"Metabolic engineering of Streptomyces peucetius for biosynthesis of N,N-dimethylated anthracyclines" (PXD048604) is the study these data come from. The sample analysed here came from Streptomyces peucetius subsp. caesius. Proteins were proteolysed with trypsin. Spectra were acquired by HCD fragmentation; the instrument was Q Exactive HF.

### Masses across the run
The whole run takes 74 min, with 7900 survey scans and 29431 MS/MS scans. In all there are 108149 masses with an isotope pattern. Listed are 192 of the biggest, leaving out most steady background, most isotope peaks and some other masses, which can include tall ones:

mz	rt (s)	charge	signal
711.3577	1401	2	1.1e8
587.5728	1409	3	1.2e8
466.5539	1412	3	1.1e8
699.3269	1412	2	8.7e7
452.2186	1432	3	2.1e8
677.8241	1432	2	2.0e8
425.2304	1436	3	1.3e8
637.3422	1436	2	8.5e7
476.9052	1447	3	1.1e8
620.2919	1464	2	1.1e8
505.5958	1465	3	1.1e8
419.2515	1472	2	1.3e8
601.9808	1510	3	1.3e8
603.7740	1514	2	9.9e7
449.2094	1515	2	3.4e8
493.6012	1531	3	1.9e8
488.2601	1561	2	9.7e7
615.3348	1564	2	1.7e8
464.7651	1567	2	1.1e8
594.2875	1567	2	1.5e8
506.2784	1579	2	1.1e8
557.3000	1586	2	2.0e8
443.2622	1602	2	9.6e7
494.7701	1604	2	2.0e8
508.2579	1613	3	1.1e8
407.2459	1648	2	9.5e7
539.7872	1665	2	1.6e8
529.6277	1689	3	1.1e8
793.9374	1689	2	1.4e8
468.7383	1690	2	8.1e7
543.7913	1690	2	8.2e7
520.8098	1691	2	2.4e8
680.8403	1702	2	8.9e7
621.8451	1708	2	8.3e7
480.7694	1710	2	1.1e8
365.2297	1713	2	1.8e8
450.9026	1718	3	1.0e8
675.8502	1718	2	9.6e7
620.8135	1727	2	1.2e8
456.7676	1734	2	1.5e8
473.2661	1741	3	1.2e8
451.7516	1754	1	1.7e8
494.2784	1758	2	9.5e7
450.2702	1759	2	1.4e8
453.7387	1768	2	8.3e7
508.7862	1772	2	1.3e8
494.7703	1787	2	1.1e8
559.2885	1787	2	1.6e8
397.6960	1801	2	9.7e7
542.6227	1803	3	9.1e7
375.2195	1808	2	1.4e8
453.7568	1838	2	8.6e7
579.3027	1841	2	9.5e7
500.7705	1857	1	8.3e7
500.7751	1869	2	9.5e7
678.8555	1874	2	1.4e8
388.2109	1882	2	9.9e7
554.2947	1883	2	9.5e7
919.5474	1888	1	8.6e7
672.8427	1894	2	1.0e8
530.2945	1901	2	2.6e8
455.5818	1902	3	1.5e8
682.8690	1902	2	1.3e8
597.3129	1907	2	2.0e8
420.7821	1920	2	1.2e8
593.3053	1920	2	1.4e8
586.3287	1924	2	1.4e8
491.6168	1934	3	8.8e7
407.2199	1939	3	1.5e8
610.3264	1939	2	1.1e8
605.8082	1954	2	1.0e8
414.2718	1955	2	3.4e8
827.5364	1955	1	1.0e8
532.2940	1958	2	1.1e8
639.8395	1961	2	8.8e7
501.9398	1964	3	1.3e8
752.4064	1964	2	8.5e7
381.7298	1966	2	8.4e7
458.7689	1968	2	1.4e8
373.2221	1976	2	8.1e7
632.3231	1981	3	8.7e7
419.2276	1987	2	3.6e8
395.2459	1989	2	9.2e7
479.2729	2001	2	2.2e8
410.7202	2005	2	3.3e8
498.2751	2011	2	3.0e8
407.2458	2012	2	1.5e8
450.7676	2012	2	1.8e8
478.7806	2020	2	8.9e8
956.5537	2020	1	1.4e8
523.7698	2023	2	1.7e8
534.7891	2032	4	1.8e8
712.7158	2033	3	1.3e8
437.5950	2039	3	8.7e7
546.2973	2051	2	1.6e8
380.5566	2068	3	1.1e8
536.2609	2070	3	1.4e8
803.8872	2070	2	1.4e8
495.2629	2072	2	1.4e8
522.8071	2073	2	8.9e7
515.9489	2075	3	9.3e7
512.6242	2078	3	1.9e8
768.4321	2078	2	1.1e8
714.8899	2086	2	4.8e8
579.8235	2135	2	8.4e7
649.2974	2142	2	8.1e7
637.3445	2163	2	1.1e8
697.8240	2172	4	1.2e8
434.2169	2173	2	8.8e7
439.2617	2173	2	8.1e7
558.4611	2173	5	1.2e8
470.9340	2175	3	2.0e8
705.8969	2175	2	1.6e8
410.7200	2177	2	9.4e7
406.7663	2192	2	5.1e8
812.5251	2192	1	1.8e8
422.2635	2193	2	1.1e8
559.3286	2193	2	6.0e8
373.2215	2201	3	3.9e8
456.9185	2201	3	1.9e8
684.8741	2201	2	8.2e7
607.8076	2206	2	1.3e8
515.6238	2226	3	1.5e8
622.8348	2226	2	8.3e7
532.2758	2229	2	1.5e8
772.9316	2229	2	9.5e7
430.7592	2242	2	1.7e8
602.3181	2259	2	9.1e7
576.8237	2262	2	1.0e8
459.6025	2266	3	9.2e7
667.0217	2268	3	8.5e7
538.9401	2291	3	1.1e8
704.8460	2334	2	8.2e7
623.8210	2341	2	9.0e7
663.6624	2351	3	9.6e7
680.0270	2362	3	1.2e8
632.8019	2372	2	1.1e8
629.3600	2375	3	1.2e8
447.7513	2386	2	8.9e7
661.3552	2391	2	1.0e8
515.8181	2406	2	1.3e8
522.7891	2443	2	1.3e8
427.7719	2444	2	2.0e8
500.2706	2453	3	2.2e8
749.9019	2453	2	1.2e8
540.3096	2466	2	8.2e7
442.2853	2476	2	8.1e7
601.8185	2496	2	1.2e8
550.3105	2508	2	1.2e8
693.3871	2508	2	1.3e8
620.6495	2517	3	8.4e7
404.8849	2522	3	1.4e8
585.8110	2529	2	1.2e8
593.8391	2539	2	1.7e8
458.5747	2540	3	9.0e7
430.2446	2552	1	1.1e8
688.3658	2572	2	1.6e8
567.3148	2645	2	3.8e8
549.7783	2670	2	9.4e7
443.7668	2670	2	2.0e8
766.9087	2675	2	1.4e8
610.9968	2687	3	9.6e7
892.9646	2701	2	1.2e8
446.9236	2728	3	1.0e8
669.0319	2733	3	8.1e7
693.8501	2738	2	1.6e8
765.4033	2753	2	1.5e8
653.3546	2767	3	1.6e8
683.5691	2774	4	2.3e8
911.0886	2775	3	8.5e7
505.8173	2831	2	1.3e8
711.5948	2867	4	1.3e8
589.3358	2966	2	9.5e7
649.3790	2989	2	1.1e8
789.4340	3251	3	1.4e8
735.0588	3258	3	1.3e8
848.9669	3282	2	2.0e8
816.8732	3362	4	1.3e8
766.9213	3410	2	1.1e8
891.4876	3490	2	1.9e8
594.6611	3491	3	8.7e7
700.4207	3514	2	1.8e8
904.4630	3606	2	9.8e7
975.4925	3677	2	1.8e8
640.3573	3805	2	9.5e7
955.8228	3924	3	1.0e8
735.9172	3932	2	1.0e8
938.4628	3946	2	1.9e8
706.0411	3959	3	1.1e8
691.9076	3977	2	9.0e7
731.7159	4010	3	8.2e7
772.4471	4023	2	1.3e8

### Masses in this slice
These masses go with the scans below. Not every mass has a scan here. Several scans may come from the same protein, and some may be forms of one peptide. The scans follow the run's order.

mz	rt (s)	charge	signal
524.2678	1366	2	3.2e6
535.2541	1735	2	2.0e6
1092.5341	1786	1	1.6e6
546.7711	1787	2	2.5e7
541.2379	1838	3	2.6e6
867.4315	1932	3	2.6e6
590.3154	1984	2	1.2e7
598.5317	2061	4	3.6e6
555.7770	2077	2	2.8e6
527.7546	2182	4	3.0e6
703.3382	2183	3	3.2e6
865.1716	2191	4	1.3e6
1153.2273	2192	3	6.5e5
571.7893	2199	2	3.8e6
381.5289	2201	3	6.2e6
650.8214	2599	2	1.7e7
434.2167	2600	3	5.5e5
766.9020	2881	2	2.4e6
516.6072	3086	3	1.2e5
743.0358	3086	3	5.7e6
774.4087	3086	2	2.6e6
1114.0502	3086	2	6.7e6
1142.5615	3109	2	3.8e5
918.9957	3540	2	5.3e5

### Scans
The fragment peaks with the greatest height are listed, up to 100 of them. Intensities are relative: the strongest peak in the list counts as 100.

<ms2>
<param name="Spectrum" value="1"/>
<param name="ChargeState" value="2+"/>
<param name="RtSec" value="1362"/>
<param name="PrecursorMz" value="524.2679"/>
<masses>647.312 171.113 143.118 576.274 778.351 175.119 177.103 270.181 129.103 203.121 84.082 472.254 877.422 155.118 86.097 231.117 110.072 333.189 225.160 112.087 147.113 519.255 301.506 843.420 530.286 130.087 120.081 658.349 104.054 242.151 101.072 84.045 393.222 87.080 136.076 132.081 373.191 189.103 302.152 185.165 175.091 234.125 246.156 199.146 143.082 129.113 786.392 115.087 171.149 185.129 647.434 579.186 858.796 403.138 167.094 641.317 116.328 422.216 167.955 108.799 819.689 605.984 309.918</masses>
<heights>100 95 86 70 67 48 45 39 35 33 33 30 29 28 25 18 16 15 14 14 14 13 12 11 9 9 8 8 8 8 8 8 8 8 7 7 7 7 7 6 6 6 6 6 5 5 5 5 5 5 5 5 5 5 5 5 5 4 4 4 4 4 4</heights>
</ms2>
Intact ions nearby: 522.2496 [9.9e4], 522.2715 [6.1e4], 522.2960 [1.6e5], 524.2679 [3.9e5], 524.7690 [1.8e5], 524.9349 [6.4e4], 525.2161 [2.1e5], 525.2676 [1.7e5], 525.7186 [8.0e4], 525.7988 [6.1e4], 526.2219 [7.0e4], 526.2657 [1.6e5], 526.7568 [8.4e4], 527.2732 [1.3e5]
Candidates:
* AVVMAGGEGTR (99%)
Interpreted peaks:
y1: 175.119
y3: 333.189
y5: 519.255
y6: 576.274
y7: 647.312
y8: 778.351
y9: 877.422
b2: 171.113
b3: 270.181
b5: 472.254
a2: 143.118
VV-CO internal: 171.149
VV internal: 199.146
VM-CO internal: 203.121
VM internal: 231.117
VMA internal: 302.152
imm. E-H2O: 84.045
imm. M: 104.054
imm. R-NH3: 112.087
imm. R: 129.113

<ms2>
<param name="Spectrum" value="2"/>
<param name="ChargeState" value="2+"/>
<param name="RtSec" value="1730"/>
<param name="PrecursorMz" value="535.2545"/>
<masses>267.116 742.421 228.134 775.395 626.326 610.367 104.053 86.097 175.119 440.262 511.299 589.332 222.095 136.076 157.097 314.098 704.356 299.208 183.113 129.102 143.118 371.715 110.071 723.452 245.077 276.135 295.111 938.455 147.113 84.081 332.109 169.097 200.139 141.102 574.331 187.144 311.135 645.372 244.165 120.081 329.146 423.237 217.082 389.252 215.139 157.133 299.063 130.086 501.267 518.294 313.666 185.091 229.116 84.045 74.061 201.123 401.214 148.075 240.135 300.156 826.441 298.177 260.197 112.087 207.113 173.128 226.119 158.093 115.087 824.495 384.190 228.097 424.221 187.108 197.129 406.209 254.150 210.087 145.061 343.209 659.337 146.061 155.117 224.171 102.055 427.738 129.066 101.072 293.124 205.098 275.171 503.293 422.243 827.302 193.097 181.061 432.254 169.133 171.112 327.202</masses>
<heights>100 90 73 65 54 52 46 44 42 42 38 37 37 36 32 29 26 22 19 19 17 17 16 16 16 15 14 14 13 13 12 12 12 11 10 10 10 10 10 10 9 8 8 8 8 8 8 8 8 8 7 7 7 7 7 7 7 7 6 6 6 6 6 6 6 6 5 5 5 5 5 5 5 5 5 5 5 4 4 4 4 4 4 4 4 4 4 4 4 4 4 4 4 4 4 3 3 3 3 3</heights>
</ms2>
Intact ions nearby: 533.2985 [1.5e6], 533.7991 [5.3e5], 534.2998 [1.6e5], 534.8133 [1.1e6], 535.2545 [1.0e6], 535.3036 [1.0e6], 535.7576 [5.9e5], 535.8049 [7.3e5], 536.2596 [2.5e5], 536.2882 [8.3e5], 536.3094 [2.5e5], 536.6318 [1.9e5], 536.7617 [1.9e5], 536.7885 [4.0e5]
Candidates:
* MYADAETIR (99%)
Interpreted peaks:
y1: 175.119
y3: 389.252
y4: 518.294
y5: 589.332
y6: 704.356
y7: 775.395
y8: 938.455
b2: 295.111
y1-NH3: 158.093
y4-NH3: 501.267
a2: 267.116
imm. T: 74.061
imm. E-H2O: 84.045
imm. L/I: 86.097
imm. E: 102.055
imm. M: 104.053
imm. R-NH3: 112.087
imm. Y: 136.076
Further peaks fit a co-eluting peptide: VGAVPAAATVGR, charge 2, m/z 534.81; its peaks: b2 157.097, b3 228.134, b4 327.202, y4 432.254, y5 503.293, y6 574.331, y7 645.372, y8 742.421

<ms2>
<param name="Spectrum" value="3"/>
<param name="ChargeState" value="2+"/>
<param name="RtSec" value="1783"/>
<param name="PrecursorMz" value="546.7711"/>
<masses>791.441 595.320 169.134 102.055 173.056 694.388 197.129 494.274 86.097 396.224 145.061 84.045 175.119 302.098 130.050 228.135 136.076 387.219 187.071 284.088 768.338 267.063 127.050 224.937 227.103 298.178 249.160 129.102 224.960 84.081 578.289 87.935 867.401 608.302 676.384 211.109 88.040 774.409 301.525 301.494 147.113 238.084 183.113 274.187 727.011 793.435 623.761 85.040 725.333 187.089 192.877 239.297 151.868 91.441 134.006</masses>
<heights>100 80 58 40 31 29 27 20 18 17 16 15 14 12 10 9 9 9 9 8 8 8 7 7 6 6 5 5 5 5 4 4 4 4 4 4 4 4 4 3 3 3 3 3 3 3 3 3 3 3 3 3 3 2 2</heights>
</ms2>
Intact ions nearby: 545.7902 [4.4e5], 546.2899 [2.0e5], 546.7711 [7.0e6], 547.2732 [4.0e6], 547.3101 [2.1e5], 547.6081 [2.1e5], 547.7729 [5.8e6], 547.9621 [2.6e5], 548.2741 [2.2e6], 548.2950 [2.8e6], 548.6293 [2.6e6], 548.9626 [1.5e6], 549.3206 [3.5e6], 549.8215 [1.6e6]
Candidates:
* DGEPVTGYVR (99%)
From: DUF1416 domain-containing protein (OGH68_16880, A0ABY6I7M4)
Interpreted peaks:
y1: 175.119
y2: 274.187
y4: 494.274
y5: 595.320
y6: 694.388
y7: 791.441
y7++: 396.224
b2: 173.056
b3: 302.098
y5-NH3: 578.289
y6-H2O: 676.384
y7-NH3: 774.409
y7-H2O++: 387.219
b3-H2O: 284.088
a1: 88.040
a2: 145.061
PV-CO internal: 169.134
GE internal: 187.071
PV internal: 197.129
EP internal: 227.103
PVT internal: 298.178
imm. E-H2O: 84.045
imm. E: 102.055
imm. Y: 136.076

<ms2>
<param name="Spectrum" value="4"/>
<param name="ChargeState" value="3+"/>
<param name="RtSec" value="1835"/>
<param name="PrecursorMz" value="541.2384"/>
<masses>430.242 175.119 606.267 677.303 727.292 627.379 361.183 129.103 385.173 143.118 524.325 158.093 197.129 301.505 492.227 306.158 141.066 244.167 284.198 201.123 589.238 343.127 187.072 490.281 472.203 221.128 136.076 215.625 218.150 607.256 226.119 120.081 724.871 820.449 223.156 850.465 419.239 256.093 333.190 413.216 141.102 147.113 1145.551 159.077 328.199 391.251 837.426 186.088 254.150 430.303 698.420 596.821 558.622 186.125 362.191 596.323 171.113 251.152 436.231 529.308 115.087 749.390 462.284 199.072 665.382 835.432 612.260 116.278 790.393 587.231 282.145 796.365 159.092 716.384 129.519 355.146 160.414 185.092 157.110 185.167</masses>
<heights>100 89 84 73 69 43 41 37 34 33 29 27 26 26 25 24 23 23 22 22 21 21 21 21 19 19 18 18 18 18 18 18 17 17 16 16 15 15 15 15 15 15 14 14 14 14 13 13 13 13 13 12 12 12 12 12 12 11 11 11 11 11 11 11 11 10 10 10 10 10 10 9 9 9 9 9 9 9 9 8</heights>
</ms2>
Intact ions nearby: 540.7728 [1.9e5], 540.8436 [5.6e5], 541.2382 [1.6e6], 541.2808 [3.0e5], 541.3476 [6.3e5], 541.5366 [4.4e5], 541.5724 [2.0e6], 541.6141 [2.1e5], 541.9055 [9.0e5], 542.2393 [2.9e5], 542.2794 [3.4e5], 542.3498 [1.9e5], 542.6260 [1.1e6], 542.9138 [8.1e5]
Candidates: no confident match

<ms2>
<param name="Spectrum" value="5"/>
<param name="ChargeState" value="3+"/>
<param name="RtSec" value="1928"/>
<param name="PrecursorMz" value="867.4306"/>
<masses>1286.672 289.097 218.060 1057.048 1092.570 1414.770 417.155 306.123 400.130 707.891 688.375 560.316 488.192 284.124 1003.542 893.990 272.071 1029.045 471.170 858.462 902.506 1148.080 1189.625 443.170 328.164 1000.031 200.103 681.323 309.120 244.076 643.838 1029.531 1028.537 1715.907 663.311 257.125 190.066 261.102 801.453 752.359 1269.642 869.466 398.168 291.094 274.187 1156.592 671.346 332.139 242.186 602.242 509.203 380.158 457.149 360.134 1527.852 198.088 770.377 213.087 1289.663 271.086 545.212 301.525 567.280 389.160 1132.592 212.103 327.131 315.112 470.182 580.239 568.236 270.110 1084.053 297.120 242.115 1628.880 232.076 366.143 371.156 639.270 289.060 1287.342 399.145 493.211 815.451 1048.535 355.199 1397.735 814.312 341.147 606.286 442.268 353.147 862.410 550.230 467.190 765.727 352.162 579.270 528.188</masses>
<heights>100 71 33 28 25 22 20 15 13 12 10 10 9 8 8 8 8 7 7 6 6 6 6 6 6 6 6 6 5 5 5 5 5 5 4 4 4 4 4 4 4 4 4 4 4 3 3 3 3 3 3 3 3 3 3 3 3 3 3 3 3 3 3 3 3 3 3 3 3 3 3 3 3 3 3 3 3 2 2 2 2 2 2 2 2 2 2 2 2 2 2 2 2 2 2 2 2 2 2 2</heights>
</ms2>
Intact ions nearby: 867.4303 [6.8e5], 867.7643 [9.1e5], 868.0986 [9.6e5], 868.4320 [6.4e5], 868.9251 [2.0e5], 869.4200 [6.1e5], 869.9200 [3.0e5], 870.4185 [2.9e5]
Candidates:
* C(cam)GAQAGGPDASTIKPGETTIQGQVTR (99%)
From: DUF1416 domain-containing protein (OGH68_16880, A0ABY6I7M4)
Interpreted peaks:
y5: 560.316
y6: 688.375
y7: 801.453
y8: 902.506
y9: 1003.542
y10: 1132.592
y11: 1189.625
y12: 1286.672
y12++: 643.838
y13: 1414.770
y13++: 707.891
y14: 1527.852
y15: 1628.880
y16: 1715.907
y16++: 858.462
y17++: 893.990
y19++: 1000.031
y20++: 1028.537
y21++: 1057.048
y22++: 1092.570
y23++: 1156.592
b2: 218.060
b3: 289.097
b4: 417.155
b5: 488.192
b6: 545.212
b7: 602.242
b9: 814.312
y6-NH3: 671.346
y12-NH3: 1269.642
y13-NH3: 1397.735
y21-NH3++: 1048.535
y22-NH3++: 1084.053
y23-NH3++: 1148.080
b3-H2O: 271.086
b4-H2O: 399.145
b4-NH3: 400.130
b5-H2O: 470.182
b5-NH3: 471.170
b6-NH3: 528.188
a2: 190.066
a3: 261.102
a4: 389.160
AQ internal: 200.103
GGP internal: 212.103
PD internal: 213.087
IK internal: 242.186
GAQ internal: 257.125
GPD internal: 270.110
PDA internal: 284.124
GGPD internal: 327.131
GAQA internal: 328.164
GPDA internal: 341.147
PDAS internal: 371.156
y20++ isotope: 1029.045

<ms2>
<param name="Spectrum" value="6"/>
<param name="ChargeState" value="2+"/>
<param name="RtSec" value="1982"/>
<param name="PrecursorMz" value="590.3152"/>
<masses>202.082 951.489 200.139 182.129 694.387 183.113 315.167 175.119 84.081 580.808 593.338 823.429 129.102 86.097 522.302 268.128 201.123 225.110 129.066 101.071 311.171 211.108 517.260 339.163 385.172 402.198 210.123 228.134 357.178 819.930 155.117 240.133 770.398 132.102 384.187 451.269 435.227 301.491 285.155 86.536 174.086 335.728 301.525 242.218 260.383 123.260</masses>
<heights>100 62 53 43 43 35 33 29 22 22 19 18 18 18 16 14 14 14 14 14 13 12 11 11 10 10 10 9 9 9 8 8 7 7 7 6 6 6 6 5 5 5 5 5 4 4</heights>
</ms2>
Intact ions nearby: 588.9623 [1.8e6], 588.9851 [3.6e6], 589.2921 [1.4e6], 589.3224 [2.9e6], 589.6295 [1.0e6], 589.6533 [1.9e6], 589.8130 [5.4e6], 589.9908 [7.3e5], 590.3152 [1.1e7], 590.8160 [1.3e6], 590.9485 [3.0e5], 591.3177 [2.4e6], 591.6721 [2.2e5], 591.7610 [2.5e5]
Candidates:
* QVGAETAAYLR with an M+1 precursor (99%)
Interpreted peaks:
y1: 175.119
y3: 451.269
y4: 522.302
y5: 593.338
y6: 694.387
y7: 823.429
y9: 951.489
b2: 228.134
b3: 285.155
b2-H2O: 210.123
b2-NH3: 211.108
b3-NH3: 268.128
b4-NH3: 339.163
a1: 101.071
a2: 200.139
precursor-H2O++: 580.808
GA internal: 129.066
VGAE internal: 357.178
imm. L/I: 86.097

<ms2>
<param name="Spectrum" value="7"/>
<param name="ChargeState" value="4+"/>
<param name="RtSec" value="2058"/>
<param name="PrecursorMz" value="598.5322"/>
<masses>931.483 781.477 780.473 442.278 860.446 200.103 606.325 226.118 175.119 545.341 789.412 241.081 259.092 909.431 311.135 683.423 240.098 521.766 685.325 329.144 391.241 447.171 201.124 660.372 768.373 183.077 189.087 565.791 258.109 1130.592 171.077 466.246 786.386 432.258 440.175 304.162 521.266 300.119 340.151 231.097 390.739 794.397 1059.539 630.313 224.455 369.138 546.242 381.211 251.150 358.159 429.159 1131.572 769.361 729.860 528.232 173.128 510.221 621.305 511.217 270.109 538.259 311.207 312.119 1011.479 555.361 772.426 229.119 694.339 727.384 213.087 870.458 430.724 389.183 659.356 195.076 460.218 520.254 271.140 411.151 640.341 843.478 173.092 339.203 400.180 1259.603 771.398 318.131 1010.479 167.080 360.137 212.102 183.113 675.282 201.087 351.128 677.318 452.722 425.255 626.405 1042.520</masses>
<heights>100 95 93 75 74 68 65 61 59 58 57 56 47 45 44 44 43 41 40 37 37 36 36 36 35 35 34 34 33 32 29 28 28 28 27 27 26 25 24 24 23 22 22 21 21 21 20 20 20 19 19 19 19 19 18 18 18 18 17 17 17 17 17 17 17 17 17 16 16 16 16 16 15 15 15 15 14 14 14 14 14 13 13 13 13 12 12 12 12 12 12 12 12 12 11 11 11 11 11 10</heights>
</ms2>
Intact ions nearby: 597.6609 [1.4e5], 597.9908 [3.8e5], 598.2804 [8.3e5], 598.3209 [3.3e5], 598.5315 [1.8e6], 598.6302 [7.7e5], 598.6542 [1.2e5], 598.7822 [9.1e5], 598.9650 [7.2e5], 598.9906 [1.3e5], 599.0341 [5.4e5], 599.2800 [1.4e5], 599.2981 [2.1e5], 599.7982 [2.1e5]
Candidates: no peptide assigned

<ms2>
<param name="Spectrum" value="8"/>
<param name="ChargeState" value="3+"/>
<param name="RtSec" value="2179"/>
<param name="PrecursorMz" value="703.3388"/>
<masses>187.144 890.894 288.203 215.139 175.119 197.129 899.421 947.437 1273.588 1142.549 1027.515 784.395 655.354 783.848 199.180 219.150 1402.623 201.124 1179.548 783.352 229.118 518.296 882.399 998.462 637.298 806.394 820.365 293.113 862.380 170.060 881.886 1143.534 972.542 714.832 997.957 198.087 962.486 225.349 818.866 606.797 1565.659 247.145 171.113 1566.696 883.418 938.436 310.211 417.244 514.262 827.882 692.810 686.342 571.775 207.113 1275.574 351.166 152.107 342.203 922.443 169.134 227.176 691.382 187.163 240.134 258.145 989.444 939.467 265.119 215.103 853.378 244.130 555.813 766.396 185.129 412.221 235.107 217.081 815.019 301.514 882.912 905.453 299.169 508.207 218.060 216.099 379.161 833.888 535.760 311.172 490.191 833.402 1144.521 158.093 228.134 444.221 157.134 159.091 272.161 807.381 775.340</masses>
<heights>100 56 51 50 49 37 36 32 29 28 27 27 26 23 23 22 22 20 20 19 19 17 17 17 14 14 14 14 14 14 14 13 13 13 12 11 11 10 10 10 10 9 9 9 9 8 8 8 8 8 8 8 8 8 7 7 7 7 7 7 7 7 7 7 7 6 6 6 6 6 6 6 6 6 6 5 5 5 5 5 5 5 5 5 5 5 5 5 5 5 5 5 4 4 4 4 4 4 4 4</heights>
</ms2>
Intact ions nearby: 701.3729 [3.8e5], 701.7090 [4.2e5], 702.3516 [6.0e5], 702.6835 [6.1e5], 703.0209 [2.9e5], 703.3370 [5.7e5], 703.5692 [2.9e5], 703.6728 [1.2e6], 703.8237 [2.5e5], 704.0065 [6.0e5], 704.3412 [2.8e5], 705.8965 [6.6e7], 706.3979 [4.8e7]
Candidates:
* ITIGSAYEMDKDEHTEIR (99%)
Interpreted peaks:
y1: 175.119
y2: 288.203
y3: 417.244
y4: 518.296
y5: 655.354
y6: 784.395
y7: 899.421
y8: 1027.515
y8++: 514.262
y9: 1142.549
y9++: 571.775
y10: 1273.588
y10++: 637.298
y11: 1402.623
y12++: 783.352
y13++: 818.866
y14++: 862.380
y15++: 890.894
y16++: 947.437
y17++: 997.957
b2: 215.139
y1-NH3: 158.093
y6-H2O: 766.396
y7-NH3: 882.399
y11-H2O++: 692.810
y14-H2O++: 853.378
y15-H2O++: 881.886
y16-H2O++: 938.436
y17-NH3++: 989.444
b2-H2O: 197.129
b3-H2O: 310.211
a2: 187.144
IG internal: 171.113
GSA-H2O internal: 198.087
AY-CO internal: 207.113
GSA internal: 216.099
AY internal: 235.107
IGS-H2O internal: 240.134
DK internal: 244.130
IGS internal: 258.145
YE-CO internal: 265.119
TIG internal: 272.161
YE internal: 293.113
GSAY internal: 379.161
y12++ isotope: 783.848
y17++ isotope: 998.462

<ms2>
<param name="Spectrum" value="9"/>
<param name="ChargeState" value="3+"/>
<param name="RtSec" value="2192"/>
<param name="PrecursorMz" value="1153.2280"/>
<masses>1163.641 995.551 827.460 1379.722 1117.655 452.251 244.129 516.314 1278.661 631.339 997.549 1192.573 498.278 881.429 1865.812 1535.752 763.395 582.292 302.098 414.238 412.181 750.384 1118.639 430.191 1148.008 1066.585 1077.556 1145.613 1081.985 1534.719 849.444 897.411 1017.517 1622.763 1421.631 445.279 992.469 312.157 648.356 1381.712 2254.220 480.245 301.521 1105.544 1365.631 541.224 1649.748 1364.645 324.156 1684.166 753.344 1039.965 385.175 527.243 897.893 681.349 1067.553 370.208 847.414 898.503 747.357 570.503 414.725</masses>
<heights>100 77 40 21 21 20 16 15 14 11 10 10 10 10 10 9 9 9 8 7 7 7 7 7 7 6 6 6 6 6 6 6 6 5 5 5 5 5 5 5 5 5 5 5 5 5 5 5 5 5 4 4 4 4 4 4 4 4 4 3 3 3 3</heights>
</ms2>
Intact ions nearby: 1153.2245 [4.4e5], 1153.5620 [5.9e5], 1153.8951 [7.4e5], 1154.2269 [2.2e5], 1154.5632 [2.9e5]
Candidates:
* DADKPPEKPVDNDISGDEGVTDPAPAPVDAQAVK (99%)
Interpreted peaks:
y4: 445.279
y5: 516.314
y6: 631.339
y8: 827.460
y8++: 414.238
y9: 898.503
y10: 995.551
y10++: 498.278
y11: 1066.585
y12: 1163.641
y13: 1278.661
y14: 1379.722
b3: 302.098
b4: 430.191
b5: 527.243
b7: 753.344
b8: 881.429
b10: 1077.556
b11: 1192.573
b13: 1421.631
b14: 1534.719
b17++: 897.411
b20++: 1039.965
b22++: 1148.008
b27++: 1364.645
y12-H2O: 1145.613
y14-H2O++: 681.349
b4-H2O: 412.181
b21-NH3++: 1081.985
DK internal: 244.129
PVD internal: 312.157
PPE internal: 324.156
AQAV internal: 370.208
KPPE internal: 452.251
PAPVD internal: 480.245
PVDND internal: 541.224

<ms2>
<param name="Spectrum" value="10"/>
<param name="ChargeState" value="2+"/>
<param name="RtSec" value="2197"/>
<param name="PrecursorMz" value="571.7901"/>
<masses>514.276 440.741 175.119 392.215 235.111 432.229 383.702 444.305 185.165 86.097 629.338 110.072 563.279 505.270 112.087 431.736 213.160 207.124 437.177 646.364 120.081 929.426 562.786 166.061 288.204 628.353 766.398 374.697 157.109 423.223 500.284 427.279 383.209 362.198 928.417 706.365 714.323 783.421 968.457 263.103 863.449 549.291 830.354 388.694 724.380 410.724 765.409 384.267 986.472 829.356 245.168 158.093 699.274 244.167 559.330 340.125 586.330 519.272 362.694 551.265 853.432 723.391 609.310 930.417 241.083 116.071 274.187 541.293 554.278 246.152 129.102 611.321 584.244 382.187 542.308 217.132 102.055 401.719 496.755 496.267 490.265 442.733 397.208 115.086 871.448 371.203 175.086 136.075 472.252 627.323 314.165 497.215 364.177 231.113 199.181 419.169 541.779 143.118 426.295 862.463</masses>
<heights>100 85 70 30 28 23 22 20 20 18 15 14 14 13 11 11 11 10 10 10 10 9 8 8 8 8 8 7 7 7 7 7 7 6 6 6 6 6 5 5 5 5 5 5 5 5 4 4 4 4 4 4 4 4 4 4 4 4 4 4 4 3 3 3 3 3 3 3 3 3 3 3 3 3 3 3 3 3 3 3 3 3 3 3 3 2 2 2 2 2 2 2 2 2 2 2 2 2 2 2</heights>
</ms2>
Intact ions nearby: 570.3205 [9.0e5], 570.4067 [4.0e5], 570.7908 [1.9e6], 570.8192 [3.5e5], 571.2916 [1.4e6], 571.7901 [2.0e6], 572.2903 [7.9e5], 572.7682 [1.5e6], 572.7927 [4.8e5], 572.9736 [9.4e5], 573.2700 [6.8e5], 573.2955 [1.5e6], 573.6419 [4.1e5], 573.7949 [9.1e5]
Candidates:
* DFPHSDLRR (98%)
Interpreted peaks:
y1: 175.119
y3: 444.305
y4: 559.330
y5: 646.364
y6: 783.421
y6++: 392.215
y7++: 440.741
y8++: 514.276
b2: 263.103
b4: 497.215
b5: 584.244
b6: 699.274
b8: 968.457
y1-H2O: 157.109
y1-NH3: 158.093
y3-H2O: 426.295
y3-NH3: 427.279
y4-NH3: 542.308
y5-H2O: 628.353
y5-NH3: 629.338
y6-H2O: 765.409
y6-NH3: 766.398
y6-H2O++: 383.209
y6-NH3++: 383.702
y7-H2O: 862.463
y7-NH3: 863.449
y7-H2O++: 431.736
y7-NH3++: 432.229
y8-H2O++: 505.270
a2: 235.111
precursor-H2O++: 562.786
precursor-NH3++: 563.279
HSD internal: 340.125
FPH internal: 382.187
PHSD internal: 437.177
SDLR internal: 472.252
PHSDLR internal: 706.365
imm. L/I: 86.097
imm. H: 110.072
imm. R-NH3: 112.087
imm. F: 120.081

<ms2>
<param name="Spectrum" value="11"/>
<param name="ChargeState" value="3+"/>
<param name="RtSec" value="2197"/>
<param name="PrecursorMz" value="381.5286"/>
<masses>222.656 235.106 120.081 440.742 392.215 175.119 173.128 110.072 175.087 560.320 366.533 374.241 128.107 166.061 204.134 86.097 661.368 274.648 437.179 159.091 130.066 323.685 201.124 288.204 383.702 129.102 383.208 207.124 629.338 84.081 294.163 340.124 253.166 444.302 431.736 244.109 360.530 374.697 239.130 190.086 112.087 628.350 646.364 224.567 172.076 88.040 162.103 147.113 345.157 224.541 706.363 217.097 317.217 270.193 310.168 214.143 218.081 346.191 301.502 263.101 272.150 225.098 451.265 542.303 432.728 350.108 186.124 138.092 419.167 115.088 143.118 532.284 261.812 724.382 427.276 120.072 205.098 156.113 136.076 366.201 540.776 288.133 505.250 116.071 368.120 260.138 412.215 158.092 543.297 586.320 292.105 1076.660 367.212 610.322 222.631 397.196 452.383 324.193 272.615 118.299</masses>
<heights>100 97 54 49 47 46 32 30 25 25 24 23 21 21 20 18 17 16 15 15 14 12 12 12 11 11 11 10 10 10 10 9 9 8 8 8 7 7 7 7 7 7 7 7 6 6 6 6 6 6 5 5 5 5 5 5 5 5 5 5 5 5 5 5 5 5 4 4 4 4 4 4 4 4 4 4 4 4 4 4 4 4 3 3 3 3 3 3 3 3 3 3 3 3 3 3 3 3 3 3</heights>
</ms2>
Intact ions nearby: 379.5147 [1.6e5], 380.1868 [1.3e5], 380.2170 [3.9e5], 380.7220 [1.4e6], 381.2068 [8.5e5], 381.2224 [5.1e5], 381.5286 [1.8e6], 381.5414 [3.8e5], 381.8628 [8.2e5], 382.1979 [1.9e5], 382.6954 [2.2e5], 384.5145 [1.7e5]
The same neutral mass as scan 10, in a different charge state and at about the same time. Shared peaks include scan 10's b2, y1, y3, y5, y6++ and y7++.
Candidates:
* DFPHSDLRR (98%)
Interpreted peaks:
y1: 175.119
y3: 444.302
y3++: 222.656
y5: 646.364
y5++: 323.685
y6++: 392.215
y6+++: 261.812
y7++: 440.742
y7+++: 294.163
b2: 263.101
y1-NH3: 158.092
y3-NH3: 427.276
y3-NH3++: 214.143
y4-NH3: 542.303
y5-H2O: 628.350
y5-NH3: 629.338
y6-H2O++: 383.208
y6-NH3++: 383.702
y7-H2O++: 431.736
a1: 88.040
a2: 235.106
HS internal: 225.098
LR internal: 270.193
HSD internal: 340.124
PHSD internal: 437.179
PHSDLR internal: 706.363
imm. L/I: 86.097
imm. H: 110.072
imm. R-NH3: 112.087
imm. F: 120.081

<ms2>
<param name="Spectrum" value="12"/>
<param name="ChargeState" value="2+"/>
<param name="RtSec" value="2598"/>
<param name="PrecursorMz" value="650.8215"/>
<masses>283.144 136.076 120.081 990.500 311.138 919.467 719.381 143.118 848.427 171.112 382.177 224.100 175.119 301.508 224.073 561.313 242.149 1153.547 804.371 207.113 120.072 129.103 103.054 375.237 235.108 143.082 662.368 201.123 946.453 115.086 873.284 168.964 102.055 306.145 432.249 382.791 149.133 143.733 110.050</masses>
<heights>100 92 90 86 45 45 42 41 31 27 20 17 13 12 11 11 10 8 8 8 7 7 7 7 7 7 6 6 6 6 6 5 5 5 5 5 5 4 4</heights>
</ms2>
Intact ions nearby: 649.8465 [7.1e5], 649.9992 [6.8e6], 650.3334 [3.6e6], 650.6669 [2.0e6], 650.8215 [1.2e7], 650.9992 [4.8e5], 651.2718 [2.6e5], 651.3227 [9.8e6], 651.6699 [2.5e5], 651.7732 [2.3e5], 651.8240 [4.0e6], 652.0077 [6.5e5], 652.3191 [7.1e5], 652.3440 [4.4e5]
Candidates:
* FYAAEGTWTVR (99%)
From: DUF1416 domain-containing protein (OGH68_16880, A0ABY6I7M4)
Interpreted peaks:
y1: 175.119
y3: 375.237
y4: 561.313
y5: 662.368
y6: 719.381
y7: 848.427
y8: 919.467
y9: 990.500
y10: 1153.547
b2: 311.138
b3: 382.177
a2: 283.144
AA-CO internal: 115.086
AA internal: 143.082
TV internal: 201.123
YA-CO internal: 207.113
YA internal: 235.108
YAA internal: 306.145
imm. E: 102.055
imm. F: 120.081
imm. Y: 136.076

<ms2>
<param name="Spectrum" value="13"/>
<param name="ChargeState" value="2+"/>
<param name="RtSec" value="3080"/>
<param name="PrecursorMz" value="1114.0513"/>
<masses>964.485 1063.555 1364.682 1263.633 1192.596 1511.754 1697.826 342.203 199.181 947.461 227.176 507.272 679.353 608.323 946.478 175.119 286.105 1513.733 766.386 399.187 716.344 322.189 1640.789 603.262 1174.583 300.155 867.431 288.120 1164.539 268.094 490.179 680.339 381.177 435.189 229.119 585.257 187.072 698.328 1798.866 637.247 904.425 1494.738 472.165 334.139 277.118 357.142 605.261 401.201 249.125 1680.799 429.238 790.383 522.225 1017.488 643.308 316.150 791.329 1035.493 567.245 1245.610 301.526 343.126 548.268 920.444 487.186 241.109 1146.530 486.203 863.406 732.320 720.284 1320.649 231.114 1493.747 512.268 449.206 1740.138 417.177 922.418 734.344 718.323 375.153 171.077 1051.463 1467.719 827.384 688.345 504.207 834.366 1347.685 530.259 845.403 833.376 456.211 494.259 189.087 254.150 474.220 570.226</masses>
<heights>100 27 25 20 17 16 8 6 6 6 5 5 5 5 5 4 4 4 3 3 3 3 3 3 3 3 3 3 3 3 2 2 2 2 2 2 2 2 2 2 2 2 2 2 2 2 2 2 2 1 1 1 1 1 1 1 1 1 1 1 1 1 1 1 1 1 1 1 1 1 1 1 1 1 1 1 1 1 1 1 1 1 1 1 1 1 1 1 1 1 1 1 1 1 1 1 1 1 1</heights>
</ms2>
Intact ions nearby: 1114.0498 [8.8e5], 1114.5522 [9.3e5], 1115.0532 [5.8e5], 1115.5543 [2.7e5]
Candidates:
* LLDSTGEFTAEVPTSATGQFR (99%)
From: DUF1416 domain-containing protein (OGH68_16880, A0ABY6I7M4)
Interpreted peaks:
y1: 175.119
y2: 322.189
y4: 507.272
y5: 608.323
y6: 679.353
y7: 766.386
y8: 867.431
y9: 964.485
y10: 1063.555
y11: 1192.596
y13: 1364.682
y14: 1511.754
y15: 1640.789
y16: 1697.826
y17: 1798.866
b2: 227.176
b3: 342.203
b4: 429.238
b7: 716.344
b8: 863.406
b10: 1035.493
b11: 1164.539
y9-H2O: 946.478
y9-NH3: 947.461
y11-H2O: 1174.583
y14-H2O: 1493.747
y14-NH3: 1494.738
y16-NH3: 1680.799
b5-H2O: 512.268
b7-H2O: 698.328
b8-H2O: 845.403
b10-H2O: 1017.488
b11-H2O: 1146.530
b12-H2O: 1245.610
a2: 199.181
ST-H2O internal: 171.077
GE internal: 187.072
ST internal: 189.087
LD internal: 229.119
FT-H2O internal: 231.114
FT internal: 249.125
EF internal: 277.118
TGE internal: 288.120
AEV internal: 300.155
LDS internal: 316.150
GEF internal: 334.139
STGE internal: 375.153
TAEV internal: 401.201
TGEF internal: 435.189
EFTA internal: 449.206

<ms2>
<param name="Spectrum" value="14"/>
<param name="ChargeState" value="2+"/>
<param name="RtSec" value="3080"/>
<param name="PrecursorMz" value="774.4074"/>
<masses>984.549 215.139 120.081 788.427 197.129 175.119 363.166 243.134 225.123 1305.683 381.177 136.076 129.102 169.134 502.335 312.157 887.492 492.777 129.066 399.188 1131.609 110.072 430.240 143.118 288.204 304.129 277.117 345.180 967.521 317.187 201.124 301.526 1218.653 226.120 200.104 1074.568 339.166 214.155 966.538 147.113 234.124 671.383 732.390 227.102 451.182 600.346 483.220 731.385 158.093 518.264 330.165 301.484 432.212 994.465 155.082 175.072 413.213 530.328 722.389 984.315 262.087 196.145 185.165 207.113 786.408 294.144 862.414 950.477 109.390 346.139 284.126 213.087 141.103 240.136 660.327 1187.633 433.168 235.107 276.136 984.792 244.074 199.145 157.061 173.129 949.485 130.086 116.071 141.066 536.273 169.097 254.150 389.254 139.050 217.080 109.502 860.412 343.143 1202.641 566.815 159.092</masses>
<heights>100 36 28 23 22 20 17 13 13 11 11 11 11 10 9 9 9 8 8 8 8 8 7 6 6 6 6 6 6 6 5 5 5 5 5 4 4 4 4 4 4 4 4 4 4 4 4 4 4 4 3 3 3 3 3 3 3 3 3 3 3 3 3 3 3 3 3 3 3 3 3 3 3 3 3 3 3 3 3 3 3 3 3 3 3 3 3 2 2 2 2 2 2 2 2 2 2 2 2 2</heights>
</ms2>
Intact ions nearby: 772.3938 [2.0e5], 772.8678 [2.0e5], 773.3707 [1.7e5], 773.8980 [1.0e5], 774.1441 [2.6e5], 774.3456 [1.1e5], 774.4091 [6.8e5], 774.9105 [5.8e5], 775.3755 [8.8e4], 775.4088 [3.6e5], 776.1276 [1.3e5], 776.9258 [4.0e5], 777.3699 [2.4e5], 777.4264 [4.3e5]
Candidates:
* EISSFPVGNDITLR (99%)
Interpreted peaks:
y1: 175.119
y2: 288.204
y3: 389.254
y4: 502.335
y7: 788.427
y8: 887.492
y9: 984.549
y9++: 492.777
y10: 1131.609
y11: 1218.653
y12: 1305.683
b2: 243.134
b3: 330.165
y1-NH3: 158.093
y9-H2O: 966.538
y9-NH3: 967.521
b2-H2O: 225.123
b3-H2O: 312.157
b4-H2O: 399.188
a2: 215.139
SS-H2O internal: 157.061
PV-CO internal: 169.134
IS-CO internal: 173.129
SS internal: 175.072
PV internal: 197.129
IS internal: 201.124
SF-CO internal: 207.113
SF internal: 235.107
PVG internal: 254.150
PVGND internal: 483.220
imm. F: 120.081

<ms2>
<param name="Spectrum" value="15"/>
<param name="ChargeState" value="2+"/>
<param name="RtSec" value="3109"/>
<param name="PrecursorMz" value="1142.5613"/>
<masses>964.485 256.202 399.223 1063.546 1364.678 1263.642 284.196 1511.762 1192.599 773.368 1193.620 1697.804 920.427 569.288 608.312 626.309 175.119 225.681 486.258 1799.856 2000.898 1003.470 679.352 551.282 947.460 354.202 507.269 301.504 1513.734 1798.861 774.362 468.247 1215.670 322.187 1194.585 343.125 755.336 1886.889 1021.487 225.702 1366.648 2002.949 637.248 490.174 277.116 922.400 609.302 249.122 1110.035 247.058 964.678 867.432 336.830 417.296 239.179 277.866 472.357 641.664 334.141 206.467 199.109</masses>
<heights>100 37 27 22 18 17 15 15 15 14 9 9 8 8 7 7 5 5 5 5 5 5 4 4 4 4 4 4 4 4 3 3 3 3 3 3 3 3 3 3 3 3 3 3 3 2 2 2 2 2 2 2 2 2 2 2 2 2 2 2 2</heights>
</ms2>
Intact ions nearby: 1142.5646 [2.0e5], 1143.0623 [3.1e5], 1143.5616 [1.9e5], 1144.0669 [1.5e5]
Relative to scan 13, the neutral mass is about 57.02 Da heavier. The peaks in common include scan 13's y8, y9, y10, y11, y13, y14, y16 and y17. Shifted by that mass: scan 13's b2 to 284.196, b3 to 399.223, b4 to 486.258, b7 to 773.368, b8 to 920.427.
Candidates:
* (cam)-LLDSTGEFTAEVPTSATGQFR (70%)
From: DUF1416 domain-containing protein (OGH68_16880, A0ABY6I7M4), if the peptide is right
Interpreted peaks:
y1: 175.119
y2: 322.187
y4: 507.269
y5: 608.312
y6: 679.352
y8: 867.432
y9: 964.485
y10: 1063.546
y11: 1192.599
y12: 1263.642
y13: 1364.678
y14: 1511.762
y16: 1697.804
y17: 1798.861
y19: 2000.898
b2: 284.196
b3: 399.223
b4: 486.258
b7: 773.368
b8: 920.427
b9: 1021.487
y9-NH3: 947.460
b4-H2O: 468.247
b5-H2O: 569.288
b6-H2O: 626.309
b9-H2O: 1003.470
a2: 256.202
PT internal: 199.109
FT internal: 249.122
GEF internal: 334.141
y17 isotope: 1799.856

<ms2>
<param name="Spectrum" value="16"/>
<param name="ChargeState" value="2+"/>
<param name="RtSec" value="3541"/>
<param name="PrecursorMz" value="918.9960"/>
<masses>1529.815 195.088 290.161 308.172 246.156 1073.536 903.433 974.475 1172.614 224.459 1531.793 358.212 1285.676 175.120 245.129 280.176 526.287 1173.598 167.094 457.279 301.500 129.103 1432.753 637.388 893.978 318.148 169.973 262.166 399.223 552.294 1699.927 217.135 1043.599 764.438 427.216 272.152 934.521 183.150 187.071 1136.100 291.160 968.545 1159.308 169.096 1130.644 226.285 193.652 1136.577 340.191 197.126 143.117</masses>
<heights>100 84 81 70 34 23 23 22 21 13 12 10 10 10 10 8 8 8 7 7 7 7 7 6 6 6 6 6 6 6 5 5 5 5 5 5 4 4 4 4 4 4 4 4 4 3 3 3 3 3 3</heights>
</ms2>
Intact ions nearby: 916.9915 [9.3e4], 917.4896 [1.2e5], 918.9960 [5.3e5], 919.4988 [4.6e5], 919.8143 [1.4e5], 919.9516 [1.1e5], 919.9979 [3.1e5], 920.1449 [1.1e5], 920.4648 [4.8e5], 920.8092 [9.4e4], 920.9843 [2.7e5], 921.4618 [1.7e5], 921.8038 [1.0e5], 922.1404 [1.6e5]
Candidates:
* HGIPFIVVAPASTWDAR (99%)
Interpreted peaks:
y1: 175.120
y2: 246.156
y8: 903.433
y9: 974.475
y10: 1073.536
y11: 1172.614
y12: 1285.676
y13: 1432.753
y14: 1529.815
y16: 1699.927
b2: 195.088
b3: 308.172
b5: 552.294
b7: 764.438
b3-H2O: 290.161
a2: 167.094
a3: 280.176
AP internal: 169.096
DA internal: 187.071
PF-CO internal: 217.135
PF internal: 245.129
IPF internal: 358.212
PFIV internal: 457.279

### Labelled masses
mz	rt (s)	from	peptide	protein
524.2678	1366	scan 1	AVVMAGGEGTR	-
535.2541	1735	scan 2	MYADAETIR	-
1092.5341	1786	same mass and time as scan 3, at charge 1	DGEPVTGYVR	DUF1416 domain-containing protein (A0ABY6I7M4)
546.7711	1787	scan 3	DGEPVTGYVR	DUF1416 domain-containing protein (A0ABY6I7M4)
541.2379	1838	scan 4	unlabelled	-
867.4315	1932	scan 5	C(cam)GAQAGGPDASTIKPGETTIQGQVTR	DUF1416 domain-containing protein (A0ABY6I7M4)
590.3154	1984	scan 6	QVGAETAAYLR with an M+1 precursor	-
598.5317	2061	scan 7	unlabelled	-
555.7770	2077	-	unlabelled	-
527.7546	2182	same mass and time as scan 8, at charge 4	ITIGSAYEMDKDEHTEIR	-
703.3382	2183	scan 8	ITIGSAYEMDKDEHTEIR	-
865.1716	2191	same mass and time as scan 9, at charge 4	DADKPPEKPVDNDISGDEGVTDPAPAPVDAQAVK	-
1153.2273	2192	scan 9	DADKPPEKPVDNDISGDEGVTDPAPAPVDAQAVK	-
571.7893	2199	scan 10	DFPHSDLRR	-
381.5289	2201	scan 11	DFPHSDLRR	-
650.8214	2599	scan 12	FYAAEGTWTVR	DUF1416 domain-containing protein (A0ABY6I7M4)
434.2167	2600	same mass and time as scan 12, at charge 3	FYAAEGTWTVR	DUF1416 domain-containing protein (A0ABY6I7M4)
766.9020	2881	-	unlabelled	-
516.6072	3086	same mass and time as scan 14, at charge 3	EISSFPVGNDITLR	-
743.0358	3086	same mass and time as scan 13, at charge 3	LLDSTGEFTAEVPTSATGQFR	DUF1416 domain-containing protein (A0ABY6I7M4)
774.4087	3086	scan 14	EISSFPVGNDITLR	-
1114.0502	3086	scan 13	LLDSTGEFTAEVPTSATGQFR	DUF1416 domain-containing protein (A0ABY6I7M4)
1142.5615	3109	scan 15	(cam)-LLDSTGEFTAEVPTSATGQFR (uncertain)	DUF1416 domain-containing protein (A0ABY6I7M4), if the peptide is right
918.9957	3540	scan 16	HGIPFIVVAPASTWDAR	-

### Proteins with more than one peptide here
- Scans 3, 5, 12 and 13: 4 peptides of DUF1416 domain-containing protein (OGH68_16880, A0ABY6I7M4). These scans cover residues 2-69 of its 95 residues. Scan 15 may belong here too.